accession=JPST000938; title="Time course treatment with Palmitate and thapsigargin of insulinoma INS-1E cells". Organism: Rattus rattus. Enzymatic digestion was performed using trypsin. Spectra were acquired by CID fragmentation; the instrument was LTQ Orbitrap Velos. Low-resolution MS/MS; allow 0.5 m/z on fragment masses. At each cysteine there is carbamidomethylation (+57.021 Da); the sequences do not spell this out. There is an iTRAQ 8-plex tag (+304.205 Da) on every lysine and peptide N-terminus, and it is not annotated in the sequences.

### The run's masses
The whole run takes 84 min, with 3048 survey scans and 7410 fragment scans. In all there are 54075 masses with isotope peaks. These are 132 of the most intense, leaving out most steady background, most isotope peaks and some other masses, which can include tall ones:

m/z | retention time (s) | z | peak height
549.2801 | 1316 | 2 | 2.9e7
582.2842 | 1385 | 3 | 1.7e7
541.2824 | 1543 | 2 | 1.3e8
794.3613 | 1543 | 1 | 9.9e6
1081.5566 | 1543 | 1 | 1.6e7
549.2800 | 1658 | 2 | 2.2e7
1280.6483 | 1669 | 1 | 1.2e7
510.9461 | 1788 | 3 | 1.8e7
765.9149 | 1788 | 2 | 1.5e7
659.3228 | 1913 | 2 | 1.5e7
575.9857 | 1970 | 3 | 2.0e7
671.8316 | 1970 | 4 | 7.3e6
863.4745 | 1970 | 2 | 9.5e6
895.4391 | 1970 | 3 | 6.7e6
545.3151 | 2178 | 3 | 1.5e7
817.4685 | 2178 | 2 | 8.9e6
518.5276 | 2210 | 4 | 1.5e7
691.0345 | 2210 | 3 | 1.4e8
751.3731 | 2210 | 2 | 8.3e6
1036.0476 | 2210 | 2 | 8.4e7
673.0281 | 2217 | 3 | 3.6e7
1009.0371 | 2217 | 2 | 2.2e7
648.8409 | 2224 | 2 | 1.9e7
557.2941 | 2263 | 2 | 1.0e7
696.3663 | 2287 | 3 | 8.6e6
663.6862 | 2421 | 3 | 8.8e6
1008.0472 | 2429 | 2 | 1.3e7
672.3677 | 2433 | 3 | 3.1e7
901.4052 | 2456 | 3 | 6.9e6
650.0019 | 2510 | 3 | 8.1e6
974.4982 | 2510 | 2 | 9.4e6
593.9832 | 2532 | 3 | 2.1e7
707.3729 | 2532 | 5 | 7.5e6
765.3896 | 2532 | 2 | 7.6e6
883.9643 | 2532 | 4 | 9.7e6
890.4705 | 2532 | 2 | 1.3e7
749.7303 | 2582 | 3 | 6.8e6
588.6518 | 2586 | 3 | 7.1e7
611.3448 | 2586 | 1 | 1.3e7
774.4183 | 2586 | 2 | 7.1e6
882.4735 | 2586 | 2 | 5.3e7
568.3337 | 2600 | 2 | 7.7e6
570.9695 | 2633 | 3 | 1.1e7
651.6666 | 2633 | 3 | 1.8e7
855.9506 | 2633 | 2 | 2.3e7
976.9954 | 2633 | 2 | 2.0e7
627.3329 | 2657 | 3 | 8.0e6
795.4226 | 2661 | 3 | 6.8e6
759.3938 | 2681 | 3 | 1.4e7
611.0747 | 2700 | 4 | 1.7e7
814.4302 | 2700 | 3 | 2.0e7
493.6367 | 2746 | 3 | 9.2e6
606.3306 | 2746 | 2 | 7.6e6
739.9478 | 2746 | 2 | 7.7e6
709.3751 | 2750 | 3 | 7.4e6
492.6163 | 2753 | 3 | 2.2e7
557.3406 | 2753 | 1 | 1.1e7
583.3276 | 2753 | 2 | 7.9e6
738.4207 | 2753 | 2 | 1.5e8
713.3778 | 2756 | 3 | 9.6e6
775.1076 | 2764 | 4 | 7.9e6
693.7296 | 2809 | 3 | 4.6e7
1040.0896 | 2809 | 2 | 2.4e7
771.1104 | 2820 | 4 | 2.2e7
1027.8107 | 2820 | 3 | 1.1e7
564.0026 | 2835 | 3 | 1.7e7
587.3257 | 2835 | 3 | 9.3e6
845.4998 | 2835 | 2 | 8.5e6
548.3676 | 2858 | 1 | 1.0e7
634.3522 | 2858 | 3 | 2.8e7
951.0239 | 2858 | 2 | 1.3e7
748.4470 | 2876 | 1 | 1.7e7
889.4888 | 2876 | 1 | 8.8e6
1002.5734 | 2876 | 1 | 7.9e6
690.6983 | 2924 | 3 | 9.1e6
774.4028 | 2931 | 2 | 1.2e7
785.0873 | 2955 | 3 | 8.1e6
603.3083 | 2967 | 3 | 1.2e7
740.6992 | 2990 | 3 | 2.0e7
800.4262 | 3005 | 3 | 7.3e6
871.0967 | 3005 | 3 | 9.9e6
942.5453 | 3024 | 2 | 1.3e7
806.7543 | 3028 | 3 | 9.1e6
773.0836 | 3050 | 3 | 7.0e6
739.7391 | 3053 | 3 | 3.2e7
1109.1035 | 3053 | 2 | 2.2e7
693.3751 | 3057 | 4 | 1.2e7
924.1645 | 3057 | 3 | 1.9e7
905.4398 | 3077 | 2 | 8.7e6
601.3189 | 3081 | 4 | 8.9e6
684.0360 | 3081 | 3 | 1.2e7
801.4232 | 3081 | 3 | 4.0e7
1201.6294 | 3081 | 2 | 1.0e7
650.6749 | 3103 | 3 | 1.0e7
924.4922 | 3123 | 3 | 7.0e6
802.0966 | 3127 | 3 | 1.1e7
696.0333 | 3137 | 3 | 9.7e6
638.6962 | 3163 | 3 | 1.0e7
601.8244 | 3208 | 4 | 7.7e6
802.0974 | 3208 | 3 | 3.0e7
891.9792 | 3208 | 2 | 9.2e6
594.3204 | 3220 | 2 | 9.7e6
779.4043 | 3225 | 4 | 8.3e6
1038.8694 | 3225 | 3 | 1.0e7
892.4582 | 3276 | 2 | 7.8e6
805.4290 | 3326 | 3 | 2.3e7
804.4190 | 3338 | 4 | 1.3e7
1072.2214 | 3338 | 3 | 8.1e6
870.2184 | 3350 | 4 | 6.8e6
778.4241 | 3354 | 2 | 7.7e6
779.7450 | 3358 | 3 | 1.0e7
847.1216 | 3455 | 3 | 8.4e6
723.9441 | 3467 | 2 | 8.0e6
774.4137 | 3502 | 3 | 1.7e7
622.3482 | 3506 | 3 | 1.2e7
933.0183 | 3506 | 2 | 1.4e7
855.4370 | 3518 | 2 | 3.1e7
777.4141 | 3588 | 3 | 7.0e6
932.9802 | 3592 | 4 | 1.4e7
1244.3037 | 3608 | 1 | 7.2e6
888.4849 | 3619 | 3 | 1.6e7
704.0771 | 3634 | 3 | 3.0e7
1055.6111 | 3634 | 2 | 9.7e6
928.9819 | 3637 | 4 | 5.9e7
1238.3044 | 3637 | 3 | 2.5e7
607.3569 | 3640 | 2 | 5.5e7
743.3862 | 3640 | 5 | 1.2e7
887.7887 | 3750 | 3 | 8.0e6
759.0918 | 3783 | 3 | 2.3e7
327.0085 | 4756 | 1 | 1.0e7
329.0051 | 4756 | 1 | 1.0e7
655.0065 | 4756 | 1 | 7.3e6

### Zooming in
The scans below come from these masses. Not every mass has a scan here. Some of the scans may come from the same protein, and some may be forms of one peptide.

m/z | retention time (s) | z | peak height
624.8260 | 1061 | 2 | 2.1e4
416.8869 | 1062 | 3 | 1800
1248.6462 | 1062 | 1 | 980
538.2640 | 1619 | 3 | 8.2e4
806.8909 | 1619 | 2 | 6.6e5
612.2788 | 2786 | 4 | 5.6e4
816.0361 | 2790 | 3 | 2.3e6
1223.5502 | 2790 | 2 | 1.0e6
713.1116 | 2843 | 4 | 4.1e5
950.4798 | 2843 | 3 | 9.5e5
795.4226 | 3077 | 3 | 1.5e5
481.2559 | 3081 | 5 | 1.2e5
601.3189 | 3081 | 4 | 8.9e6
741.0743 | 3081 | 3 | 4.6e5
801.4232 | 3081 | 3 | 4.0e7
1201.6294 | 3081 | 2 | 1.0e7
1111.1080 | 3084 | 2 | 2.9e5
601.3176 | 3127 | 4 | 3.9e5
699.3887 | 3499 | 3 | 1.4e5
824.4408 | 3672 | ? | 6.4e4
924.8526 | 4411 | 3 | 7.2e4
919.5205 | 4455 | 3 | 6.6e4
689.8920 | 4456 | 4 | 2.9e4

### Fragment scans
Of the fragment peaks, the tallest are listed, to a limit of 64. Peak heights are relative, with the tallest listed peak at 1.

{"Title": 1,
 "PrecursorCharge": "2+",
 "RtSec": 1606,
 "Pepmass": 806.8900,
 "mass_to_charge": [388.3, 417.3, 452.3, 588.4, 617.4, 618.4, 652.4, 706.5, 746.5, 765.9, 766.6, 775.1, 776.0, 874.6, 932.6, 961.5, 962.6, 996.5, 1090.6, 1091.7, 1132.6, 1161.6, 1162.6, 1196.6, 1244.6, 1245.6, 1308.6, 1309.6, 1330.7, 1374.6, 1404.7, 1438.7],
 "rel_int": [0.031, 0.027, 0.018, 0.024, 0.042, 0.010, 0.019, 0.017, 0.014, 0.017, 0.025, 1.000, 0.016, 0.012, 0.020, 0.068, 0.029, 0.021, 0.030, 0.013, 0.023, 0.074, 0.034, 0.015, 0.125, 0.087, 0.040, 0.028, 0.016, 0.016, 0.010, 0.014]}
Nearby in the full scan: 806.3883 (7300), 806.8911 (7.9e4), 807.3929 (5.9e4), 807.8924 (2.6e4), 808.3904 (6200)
Candidates:
  M(ox)AESQEAELER [fairly confident, 90%]
Fragment matches:
417.3	y3
452.3	b1
617.4	y5
618.4	y5 iso1
652.4	b3
961.5	y8
962.6	y8 iso1
996.5	b6
1090.6	y9
1091.7	y9 iso1
1161.6	y10
1162.6	y10 iso1
1196.6	b8

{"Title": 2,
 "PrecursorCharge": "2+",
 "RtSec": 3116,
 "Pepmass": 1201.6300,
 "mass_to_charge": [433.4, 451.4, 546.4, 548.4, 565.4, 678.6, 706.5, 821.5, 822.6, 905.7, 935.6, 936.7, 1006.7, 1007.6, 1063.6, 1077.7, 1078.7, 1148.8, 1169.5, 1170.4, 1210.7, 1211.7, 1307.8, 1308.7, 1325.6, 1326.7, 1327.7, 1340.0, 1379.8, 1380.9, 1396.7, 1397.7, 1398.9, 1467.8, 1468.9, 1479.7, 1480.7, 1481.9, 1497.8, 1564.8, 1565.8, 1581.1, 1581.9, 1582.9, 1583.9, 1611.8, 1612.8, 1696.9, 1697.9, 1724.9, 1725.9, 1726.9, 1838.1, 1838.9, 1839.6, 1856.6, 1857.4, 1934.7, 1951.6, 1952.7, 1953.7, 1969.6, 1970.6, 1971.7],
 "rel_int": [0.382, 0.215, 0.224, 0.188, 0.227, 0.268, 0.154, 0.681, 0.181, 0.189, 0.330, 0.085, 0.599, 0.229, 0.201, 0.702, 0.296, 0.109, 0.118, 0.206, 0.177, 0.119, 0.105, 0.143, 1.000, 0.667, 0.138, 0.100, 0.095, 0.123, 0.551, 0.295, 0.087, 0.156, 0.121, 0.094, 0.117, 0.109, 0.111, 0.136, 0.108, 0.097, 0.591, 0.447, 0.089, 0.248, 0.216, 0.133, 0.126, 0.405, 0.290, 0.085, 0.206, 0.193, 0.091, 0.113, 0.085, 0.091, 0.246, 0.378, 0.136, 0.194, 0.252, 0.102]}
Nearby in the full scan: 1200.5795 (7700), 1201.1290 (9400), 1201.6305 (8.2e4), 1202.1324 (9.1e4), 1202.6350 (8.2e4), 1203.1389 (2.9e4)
Candidates:
  QLCDNAGFDATNILNK [confident, 99%]
Fragment matches:
433.4	b1
451.4	y1
546.4	b2
548.4	y2-NH3
565.4	y2
678.6	y3
706.5	b3
821.5	b4
822.6	b4 iso1
905.7	y5
935.6	b5
936.7	b5 iso1
1006.7	y6
1007.6	y6 iso1
1063.6	b7
1077.7	y7
1078.7	y7 iso1
1210.7	b8
1211.7	b8 iso1
1307.8	b9-H2O
1308.7	b9-NH3
1325.6	b9
1326.7	b9 iso1
1340.0	y9
1379.8	y10-NH3
1396.7	b10 or y10
1467.8	y11
1468.9	y11 iso1
1480.7	b11-NH3
1481.9	b11-NH3 iso1
1497.8	b11
1581.9	y12
1582.9	y12 iso1
1611.8	b12
1612.8	b12 iso1
1696.9	y13
1697.9	y13 iso1
1724.9	b13
1725.9	b13 iso1
1838.1	b14

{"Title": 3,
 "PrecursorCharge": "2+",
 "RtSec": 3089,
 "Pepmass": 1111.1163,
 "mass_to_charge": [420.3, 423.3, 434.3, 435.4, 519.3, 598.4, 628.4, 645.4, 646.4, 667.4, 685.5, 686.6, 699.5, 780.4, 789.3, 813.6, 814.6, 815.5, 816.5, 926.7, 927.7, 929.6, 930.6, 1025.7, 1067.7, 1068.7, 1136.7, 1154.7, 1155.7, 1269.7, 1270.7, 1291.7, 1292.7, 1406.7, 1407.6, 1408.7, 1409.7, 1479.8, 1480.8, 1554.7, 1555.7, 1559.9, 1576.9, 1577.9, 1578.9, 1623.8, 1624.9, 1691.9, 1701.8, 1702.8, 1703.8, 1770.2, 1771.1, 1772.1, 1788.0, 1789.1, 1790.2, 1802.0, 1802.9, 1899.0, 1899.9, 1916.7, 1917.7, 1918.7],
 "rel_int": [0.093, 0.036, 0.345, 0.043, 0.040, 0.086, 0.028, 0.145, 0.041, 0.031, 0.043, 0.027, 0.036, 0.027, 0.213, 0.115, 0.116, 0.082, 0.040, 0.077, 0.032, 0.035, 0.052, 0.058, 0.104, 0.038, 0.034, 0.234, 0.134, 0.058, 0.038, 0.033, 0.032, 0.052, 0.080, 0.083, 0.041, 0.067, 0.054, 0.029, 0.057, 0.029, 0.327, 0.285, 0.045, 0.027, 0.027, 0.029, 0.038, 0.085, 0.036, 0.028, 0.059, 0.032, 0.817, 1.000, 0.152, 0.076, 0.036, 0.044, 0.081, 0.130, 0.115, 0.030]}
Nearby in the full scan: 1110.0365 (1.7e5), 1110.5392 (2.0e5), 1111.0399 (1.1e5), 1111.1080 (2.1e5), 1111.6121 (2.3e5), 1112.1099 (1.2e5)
Candidates:
  EPNPPIDEVINTPGVVAR [fairly confident, 90%]
Fragment matches:
434.3	b1
435.4	b1 iso1
598.4	y6
628.4	b3-NH3
645.4	b3
646.4	b3 iso1
699.5	y7
789.3	y15++
813.6	y8
926.7	y9
927.7	y9 iso1
1025.7	y10
1067.7	b7
1068.7	b7 iso1
1136.7	y11-H2O
1154.7	y11
1155.7	y11 iso1
1269.7	y12
1270.7	y12 iso1
1408.7	b10
1409.7	b10 iso1
1479.8	y14
1480.8	y14 iso1
1559.9	y15-NH3
1576.9	y15
1577.9	y15 iso1
1623.8	b12
1624.9	b12 iso1
1771.1	y17-NH3
1772.1	y17-NH3 iso1
1788.0	y17
1789.1	y17 iso1

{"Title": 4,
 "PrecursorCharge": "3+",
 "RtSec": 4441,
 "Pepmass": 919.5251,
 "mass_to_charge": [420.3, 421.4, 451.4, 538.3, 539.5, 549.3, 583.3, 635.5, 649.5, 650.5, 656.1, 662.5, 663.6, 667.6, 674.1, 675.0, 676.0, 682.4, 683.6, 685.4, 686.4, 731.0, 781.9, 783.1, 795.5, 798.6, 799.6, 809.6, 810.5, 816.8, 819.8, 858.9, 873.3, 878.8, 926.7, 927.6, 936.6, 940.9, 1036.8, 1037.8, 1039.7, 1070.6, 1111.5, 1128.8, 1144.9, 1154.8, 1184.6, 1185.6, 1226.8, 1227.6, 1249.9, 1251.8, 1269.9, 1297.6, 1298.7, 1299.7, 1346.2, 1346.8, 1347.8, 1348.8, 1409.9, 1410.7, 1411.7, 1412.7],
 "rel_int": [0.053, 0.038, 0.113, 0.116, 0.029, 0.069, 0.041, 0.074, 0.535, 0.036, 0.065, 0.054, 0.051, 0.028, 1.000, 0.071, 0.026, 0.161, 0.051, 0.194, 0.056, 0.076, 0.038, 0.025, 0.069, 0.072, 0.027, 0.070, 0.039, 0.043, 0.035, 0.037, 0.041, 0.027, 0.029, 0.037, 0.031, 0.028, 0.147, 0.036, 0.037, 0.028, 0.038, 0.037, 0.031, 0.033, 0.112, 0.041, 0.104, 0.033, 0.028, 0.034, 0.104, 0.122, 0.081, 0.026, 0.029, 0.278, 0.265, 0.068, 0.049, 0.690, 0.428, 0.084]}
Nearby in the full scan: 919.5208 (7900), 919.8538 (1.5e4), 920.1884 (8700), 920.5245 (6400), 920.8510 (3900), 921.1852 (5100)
Candidates:
  DYVLDCNILPPLLQLFSK [confident, 99%]
Fragment matches:
420.3	b1
451.4	y1
538.3	y2
539.5	y2 iso1
583.3	b2
649.5	b8++
674.1	y9++
682.4	b3
683.6	b3 iso1
685.4	y3
686.4	y3 iso1
795.5	b4
798.6	y4
799.6	y4 iso1
926.7	y5
1036.8	b15++
1039.7	y6
1070.6	b6
1184.6	b7
1185.6	b7 iso1
1249.9	y8
1297.6	b8
1298.7	b8 iso1
1346.8	y9
1347.8	y9 iso1
1410.7	b9
1411.7	b9 iso1

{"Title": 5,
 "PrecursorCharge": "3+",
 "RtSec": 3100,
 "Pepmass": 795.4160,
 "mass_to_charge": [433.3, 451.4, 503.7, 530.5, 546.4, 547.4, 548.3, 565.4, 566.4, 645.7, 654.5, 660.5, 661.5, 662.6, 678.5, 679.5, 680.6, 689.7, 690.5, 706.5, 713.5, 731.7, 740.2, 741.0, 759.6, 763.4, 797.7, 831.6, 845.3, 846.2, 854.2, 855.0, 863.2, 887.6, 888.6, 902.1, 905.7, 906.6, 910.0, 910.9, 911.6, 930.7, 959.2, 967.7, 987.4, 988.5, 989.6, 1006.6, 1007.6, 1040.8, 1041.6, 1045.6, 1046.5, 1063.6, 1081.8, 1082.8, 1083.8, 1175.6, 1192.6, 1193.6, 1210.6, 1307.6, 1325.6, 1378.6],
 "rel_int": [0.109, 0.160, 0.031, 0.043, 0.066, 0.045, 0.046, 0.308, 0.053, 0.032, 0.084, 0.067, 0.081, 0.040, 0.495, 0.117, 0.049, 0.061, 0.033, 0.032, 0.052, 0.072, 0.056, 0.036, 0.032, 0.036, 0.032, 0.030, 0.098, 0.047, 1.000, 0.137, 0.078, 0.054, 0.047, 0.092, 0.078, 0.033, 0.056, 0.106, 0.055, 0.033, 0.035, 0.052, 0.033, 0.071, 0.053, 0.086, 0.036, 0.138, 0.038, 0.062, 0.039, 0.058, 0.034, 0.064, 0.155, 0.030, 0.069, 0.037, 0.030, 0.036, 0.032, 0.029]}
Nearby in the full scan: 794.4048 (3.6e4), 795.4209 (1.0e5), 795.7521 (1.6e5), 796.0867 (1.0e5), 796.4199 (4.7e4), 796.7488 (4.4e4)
Compared with scan 2, the neutral mass is about 18.02 Da lighter. The peaks in common include scan 2's b3, b7, b8, b9, y1, y2, y3 and y5.
Candidates:
  QLCDNAGFDAT(-h2o)NILNK [tentative, 55%]
  QLCD(-h2o)NAGFDATNILNK [doubtful, 25%]
  QLCDNAGFD(-h2o)ATNILNK [doubtful, 5%]
The peaks do not settle the modification site.
Fragment matches for the leading candidate:
433.3	b1
451.4	y1
546.4	b2
548.3	y2-NH3
565.4	y2
566.4	y2 iso1
654.5	b9-H2O++
660.5	y3-H2O
661.5	y9++
678.5	y3
679.5	y3 iso1
706.5	b3
845.3	b13-H2O++
854.2	b13++
887.6	y5-H2O
905.7	y5
906.6	y5 iso1
910.9	b14++ or y14-H2O++
1006.6	b6
1007.6	b6 iso1
1045.6	b7-H2O
1063.6	b7
1192.6	b8-H2O
1210.6	b8
1307.6	b9-H2O
1325.6	b9

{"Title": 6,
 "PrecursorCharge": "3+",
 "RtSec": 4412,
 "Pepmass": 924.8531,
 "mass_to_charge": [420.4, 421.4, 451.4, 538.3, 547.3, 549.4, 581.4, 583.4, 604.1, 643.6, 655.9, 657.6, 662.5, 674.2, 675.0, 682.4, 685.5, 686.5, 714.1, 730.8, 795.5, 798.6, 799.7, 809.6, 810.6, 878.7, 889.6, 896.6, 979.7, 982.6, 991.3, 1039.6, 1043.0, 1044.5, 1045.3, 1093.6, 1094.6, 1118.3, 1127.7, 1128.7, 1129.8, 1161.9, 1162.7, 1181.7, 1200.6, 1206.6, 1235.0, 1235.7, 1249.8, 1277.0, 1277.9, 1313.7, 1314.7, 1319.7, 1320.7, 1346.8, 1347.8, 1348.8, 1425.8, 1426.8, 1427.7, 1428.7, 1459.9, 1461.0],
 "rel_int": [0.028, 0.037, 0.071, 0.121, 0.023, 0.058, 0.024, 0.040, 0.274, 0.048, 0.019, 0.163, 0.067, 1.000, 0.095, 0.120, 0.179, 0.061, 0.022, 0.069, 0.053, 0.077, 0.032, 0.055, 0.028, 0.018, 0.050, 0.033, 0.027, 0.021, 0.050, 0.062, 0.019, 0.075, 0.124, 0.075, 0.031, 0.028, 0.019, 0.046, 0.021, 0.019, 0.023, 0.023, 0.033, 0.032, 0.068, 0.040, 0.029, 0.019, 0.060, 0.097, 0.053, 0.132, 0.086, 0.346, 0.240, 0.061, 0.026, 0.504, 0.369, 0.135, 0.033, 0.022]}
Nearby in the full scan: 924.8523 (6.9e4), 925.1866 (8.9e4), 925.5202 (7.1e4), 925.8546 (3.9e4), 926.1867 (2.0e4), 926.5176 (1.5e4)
Candidates: unassigned

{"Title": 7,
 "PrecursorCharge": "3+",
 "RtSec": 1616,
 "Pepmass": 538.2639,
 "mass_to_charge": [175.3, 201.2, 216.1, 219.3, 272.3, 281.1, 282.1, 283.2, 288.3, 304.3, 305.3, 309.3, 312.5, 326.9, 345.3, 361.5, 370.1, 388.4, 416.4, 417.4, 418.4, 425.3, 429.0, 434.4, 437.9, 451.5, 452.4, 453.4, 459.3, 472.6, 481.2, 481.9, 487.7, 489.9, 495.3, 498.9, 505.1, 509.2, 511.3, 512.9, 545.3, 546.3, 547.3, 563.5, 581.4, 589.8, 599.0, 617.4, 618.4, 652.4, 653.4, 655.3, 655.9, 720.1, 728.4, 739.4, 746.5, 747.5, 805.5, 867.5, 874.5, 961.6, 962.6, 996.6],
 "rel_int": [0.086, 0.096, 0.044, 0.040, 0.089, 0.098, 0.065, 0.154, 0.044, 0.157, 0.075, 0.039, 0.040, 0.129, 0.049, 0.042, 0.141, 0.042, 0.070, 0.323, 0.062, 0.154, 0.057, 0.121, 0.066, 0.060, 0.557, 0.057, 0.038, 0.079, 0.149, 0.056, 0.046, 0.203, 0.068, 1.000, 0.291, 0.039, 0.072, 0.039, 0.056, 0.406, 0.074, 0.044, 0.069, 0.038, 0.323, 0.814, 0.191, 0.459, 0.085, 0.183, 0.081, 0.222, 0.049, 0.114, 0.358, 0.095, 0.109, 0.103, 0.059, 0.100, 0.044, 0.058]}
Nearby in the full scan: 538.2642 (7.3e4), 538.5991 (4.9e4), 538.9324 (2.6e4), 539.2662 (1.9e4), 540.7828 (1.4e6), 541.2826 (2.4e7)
Same neutral mass as scan 1, in a different charge state and at about the same time. Recurring here: scan 1's b1, b3, b6, y3, y5 and y8.
Candidates:
  M(ox)AESQEAELER [confident, 99%]
Fragment matches:
175.3	y1
304.3	y2
309.3	y5++
326.9	b3++
417.4	y3
418.4	y3 iso1
425.3	b5-H2O++
434.4	b5++
437.9	y7++
452.4	b1
453.4	b1 iso1
481.2	y8++
489.9	b6-H2O++
495.3	a2
498.9	b6++
546.3	y4
547.3	y4 iso1
581.4	y10++
599.0	b8++
617.4	y5
618.4	y5 iso1
652.4	b3
653.4	b3 iso1
655.3	b9++
720.1	b10++
728.4	y6-H2O
739.4	b4
746.5	y6
747.5	y6 iso1
867.5	b5
874.5	y7
961.6	y8
962.6	y8 iso1
996.6	b6

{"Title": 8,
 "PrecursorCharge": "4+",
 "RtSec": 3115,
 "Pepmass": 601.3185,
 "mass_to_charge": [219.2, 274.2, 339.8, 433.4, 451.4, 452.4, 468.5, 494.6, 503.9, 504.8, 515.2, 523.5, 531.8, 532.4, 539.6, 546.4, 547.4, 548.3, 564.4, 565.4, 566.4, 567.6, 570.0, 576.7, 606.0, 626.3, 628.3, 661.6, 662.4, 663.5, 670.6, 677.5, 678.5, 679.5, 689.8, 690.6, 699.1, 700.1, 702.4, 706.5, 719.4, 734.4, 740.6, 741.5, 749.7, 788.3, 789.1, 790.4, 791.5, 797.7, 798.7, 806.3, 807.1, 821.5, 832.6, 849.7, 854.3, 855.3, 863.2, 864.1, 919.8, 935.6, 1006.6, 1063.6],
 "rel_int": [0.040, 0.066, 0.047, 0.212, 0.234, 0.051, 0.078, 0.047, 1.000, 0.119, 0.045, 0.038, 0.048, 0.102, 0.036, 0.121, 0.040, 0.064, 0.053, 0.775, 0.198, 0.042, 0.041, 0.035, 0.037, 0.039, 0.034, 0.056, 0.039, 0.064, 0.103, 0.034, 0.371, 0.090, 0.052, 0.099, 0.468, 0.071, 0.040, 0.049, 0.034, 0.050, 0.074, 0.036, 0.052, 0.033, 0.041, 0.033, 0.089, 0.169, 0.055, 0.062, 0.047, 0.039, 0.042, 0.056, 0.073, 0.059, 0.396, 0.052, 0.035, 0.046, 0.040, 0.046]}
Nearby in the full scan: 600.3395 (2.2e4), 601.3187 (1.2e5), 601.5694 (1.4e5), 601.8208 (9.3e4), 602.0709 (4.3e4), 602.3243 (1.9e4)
Same neutral mass as scan 2, in a different charge state and at about the same time. Recurring here: that scan's b2, b3, b4, b5, b7, y1, y2 and y3.
Candidates:
  QLCDNAGFDATNILNK [confident, 99%]
Fragment matches:
433.4	b1
451.4	y1
452.4	y1 iso1
503.9	y6++ or b6++
532.4	b7++
546.4	b2
548.3	y2-NH3
565.4	y2
566.4	y2 iso1
606.0	b8++
663.5	b9++
670.6	y9++
678.5	y3
679.5	y3 iso1
699.1	y10++ or b10++
706.5	b3
791.5	y4 or y12++
797.7	b12-H2O++
821.5	b4
863.2	b13++
935.6	b5
1063.6	b7

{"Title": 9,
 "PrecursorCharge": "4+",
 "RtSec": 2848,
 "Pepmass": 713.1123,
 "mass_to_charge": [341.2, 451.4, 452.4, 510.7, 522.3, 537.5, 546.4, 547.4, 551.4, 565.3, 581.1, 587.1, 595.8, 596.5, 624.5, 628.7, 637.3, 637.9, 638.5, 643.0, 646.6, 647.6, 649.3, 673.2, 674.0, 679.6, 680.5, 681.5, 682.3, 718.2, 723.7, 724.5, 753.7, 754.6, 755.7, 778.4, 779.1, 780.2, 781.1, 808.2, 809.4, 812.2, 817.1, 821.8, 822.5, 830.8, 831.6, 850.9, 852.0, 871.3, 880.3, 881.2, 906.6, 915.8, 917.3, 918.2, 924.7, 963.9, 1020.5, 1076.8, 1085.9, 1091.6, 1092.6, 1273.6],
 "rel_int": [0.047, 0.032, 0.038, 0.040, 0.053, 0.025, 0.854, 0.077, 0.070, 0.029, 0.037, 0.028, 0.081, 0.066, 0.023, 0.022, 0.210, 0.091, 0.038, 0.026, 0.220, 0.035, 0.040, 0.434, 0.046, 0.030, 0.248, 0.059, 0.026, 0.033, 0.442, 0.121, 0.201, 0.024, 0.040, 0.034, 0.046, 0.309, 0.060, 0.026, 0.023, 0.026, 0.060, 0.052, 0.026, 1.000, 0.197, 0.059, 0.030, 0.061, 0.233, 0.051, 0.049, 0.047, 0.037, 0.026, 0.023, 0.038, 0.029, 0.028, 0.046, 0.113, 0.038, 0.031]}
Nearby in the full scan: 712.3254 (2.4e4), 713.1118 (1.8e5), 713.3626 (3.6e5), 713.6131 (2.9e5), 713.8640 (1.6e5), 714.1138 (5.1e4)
Candidates:
  M(ox)VEPENAVTITPLRPEDDYSPR [confident, 99%]
Fragment matches:
452.4	b1
522.3	y4
546.4	b7++
551.4	b2
637.3	y5
646.6	b9++
673.2	y11++
680.5	b3
681.5	b3 iso1
723.7	y12++
753.7	b11++
780.2	y13++
830.8	y14++
880.3	y15++
915.8	y16++
1020.5	b6
1091.6	b7
1092.6	b7 iso1

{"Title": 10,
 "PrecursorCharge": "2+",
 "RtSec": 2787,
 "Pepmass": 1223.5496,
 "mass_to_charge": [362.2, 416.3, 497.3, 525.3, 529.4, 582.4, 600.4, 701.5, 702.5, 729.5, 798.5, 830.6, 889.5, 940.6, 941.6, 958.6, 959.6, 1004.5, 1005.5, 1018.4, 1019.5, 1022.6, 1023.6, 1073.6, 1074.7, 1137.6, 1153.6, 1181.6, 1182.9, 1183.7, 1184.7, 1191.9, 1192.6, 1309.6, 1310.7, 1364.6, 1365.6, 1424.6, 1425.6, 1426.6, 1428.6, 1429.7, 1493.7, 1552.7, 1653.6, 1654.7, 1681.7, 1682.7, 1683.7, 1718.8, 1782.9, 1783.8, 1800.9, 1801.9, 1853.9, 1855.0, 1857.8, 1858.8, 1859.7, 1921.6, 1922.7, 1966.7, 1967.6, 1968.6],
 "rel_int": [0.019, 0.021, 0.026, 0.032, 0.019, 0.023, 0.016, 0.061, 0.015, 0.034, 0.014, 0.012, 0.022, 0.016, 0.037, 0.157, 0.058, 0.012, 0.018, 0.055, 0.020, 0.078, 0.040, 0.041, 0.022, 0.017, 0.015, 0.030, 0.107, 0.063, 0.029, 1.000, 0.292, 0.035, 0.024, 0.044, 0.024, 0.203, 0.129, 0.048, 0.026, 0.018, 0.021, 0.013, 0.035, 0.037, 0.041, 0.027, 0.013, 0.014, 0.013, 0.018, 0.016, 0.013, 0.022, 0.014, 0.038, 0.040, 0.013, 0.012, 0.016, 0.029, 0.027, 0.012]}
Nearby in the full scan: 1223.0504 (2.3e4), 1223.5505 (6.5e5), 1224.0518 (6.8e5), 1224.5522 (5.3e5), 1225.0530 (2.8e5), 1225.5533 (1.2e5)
Candidates:
  GYGFCEYQDQETALSAM(ox)R [confident, 99%]
Fragment matches:
362.2	b1
497.3	a2
525.3	b2
582.4	b3
701.5	a4
729.5	b4
889.5	b5
1004.5	y9-H2O
1018.4	b6
1019.5	b6 iso1
1022.6	y9
1023.6	y9 iso1
1181.6	b7
1309.6	b8
1310.7	b8 iso1
1424.6	b9
1425.6	b9 iso1
1428.6	y12
1429.7	y12 iso1
1552.7	b10
1653.6	a11
1681.7	b11
1682.7	b11 iso1
1853.9	b13
1855.0	b13 iso1
1966.7	b14
1967.6	b14 iso1

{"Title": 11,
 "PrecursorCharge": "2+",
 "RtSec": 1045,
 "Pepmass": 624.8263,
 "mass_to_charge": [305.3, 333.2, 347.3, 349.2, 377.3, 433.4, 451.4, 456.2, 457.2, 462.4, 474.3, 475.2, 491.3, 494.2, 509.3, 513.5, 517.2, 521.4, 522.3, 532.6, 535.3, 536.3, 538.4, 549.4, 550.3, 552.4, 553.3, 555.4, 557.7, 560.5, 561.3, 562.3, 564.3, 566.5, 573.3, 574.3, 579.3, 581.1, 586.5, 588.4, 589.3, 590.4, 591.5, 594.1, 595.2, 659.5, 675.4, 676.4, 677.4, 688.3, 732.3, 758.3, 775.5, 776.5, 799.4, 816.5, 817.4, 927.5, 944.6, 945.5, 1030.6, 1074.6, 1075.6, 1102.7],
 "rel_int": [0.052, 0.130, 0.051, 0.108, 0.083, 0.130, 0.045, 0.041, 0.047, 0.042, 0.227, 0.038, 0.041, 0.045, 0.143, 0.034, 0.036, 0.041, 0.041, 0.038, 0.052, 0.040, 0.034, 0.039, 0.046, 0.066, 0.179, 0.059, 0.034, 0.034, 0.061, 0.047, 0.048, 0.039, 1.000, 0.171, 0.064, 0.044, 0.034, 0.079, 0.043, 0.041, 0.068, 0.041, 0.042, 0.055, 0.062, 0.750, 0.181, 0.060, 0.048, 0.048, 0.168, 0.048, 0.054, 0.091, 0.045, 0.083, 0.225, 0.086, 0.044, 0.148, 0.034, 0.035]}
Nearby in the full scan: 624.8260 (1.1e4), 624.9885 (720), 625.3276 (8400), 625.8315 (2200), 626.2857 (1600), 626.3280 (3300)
Candidates:
  QQDVPSDR [confident, 99%]
Fragment matches:
377.3	y3
433.4	b1
457.2	y4-NH3
474.3	y4
475.2	y4 iso1
561.3	b2
573.3	y5
574.3	y5 iso1
659.5	b3-NH3
676.4	b3
677.4	b3 iso1
775.5	b4
776.5	b4 iso1
799.4	y7-NH3
816.5	y7
817.4	y7 iso1
1074.6	b7
1075.6	b7 iso1

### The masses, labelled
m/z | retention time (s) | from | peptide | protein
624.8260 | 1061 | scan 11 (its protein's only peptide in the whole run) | QQDVPSDR | Tsc1 (rests on one peptide)
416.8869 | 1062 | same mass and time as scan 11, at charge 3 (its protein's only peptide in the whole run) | QQDVPSDR | Tsc1 (rests on one peptide)
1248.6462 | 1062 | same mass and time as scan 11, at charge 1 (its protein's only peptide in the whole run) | QQDVPSDR | Tsc1 (rests on one peptide)
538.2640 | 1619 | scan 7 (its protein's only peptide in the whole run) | M(ox)AESQEAELER | Akap9 (rests on one peptide)
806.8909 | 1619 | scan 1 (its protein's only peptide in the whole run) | M(ox)AESQEAELER | Akap9 (rests on one peptide)
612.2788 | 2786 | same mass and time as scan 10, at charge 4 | GYGFCEYQDQETALSAM(ox)R | Cstf2t
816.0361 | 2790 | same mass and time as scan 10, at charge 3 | GYGFCEYQDQETALSAM(ox)R | Cstf2t
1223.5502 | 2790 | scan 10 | GYGFCEYQDQETALSAM(ox)R | Cstf2t
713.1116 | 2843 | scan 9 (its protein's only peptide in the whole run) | M(ox)VEPENAVTITPLRPEDDYSPR | Scrib (rests on one peptide)
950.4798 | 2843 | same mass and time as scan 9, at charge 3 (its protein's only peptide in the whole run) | M(ox)VEPENAVTITPLRPEDDYSPR | Scrib (rests on one peptide)
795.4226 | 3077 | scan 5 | QLCDNAGFDAT(-h2o)NILNK (site uncertain) | Cct7
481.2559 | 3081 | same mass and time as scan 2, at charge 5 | QLCDNAGFDATNILNK | Cct7
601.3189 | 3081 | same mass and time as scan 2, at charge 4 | QLCDNAGFDATNILNK | Cct7
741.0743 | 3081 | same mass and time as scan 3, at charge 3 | EPNPPIDEVINTPGVVAR | Kpna1
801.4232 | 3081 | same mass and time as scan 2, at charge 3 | QLCDNAGFDATNILNK | Cct7
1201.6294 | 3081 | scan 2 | QLCDNAGFDATNILNK | Cct7
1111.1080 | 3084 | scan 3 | EPNPPIDEVINTPGVVAR | Kpna1
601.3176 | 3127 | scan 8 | QLCDNAGFDATNILNK | Cct7
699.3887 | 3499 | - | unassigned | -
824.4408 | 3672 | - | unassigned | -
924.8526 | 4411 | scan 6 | unassigned | -
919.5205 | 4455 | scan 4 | DYVLDCNILPPLLQLFSK | Kpna1
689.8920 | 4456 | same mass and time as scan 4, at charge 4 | DYVLDCNILPPLLQLFSK | Kpna1

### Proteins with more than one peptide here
- Scans 3 and 4: 2 peptides of Importin subunit alpha-5 (Kpna1, P83953, Rattus norvegicus). These scans cover residues 113-130 and 205-222 of its 538 residues.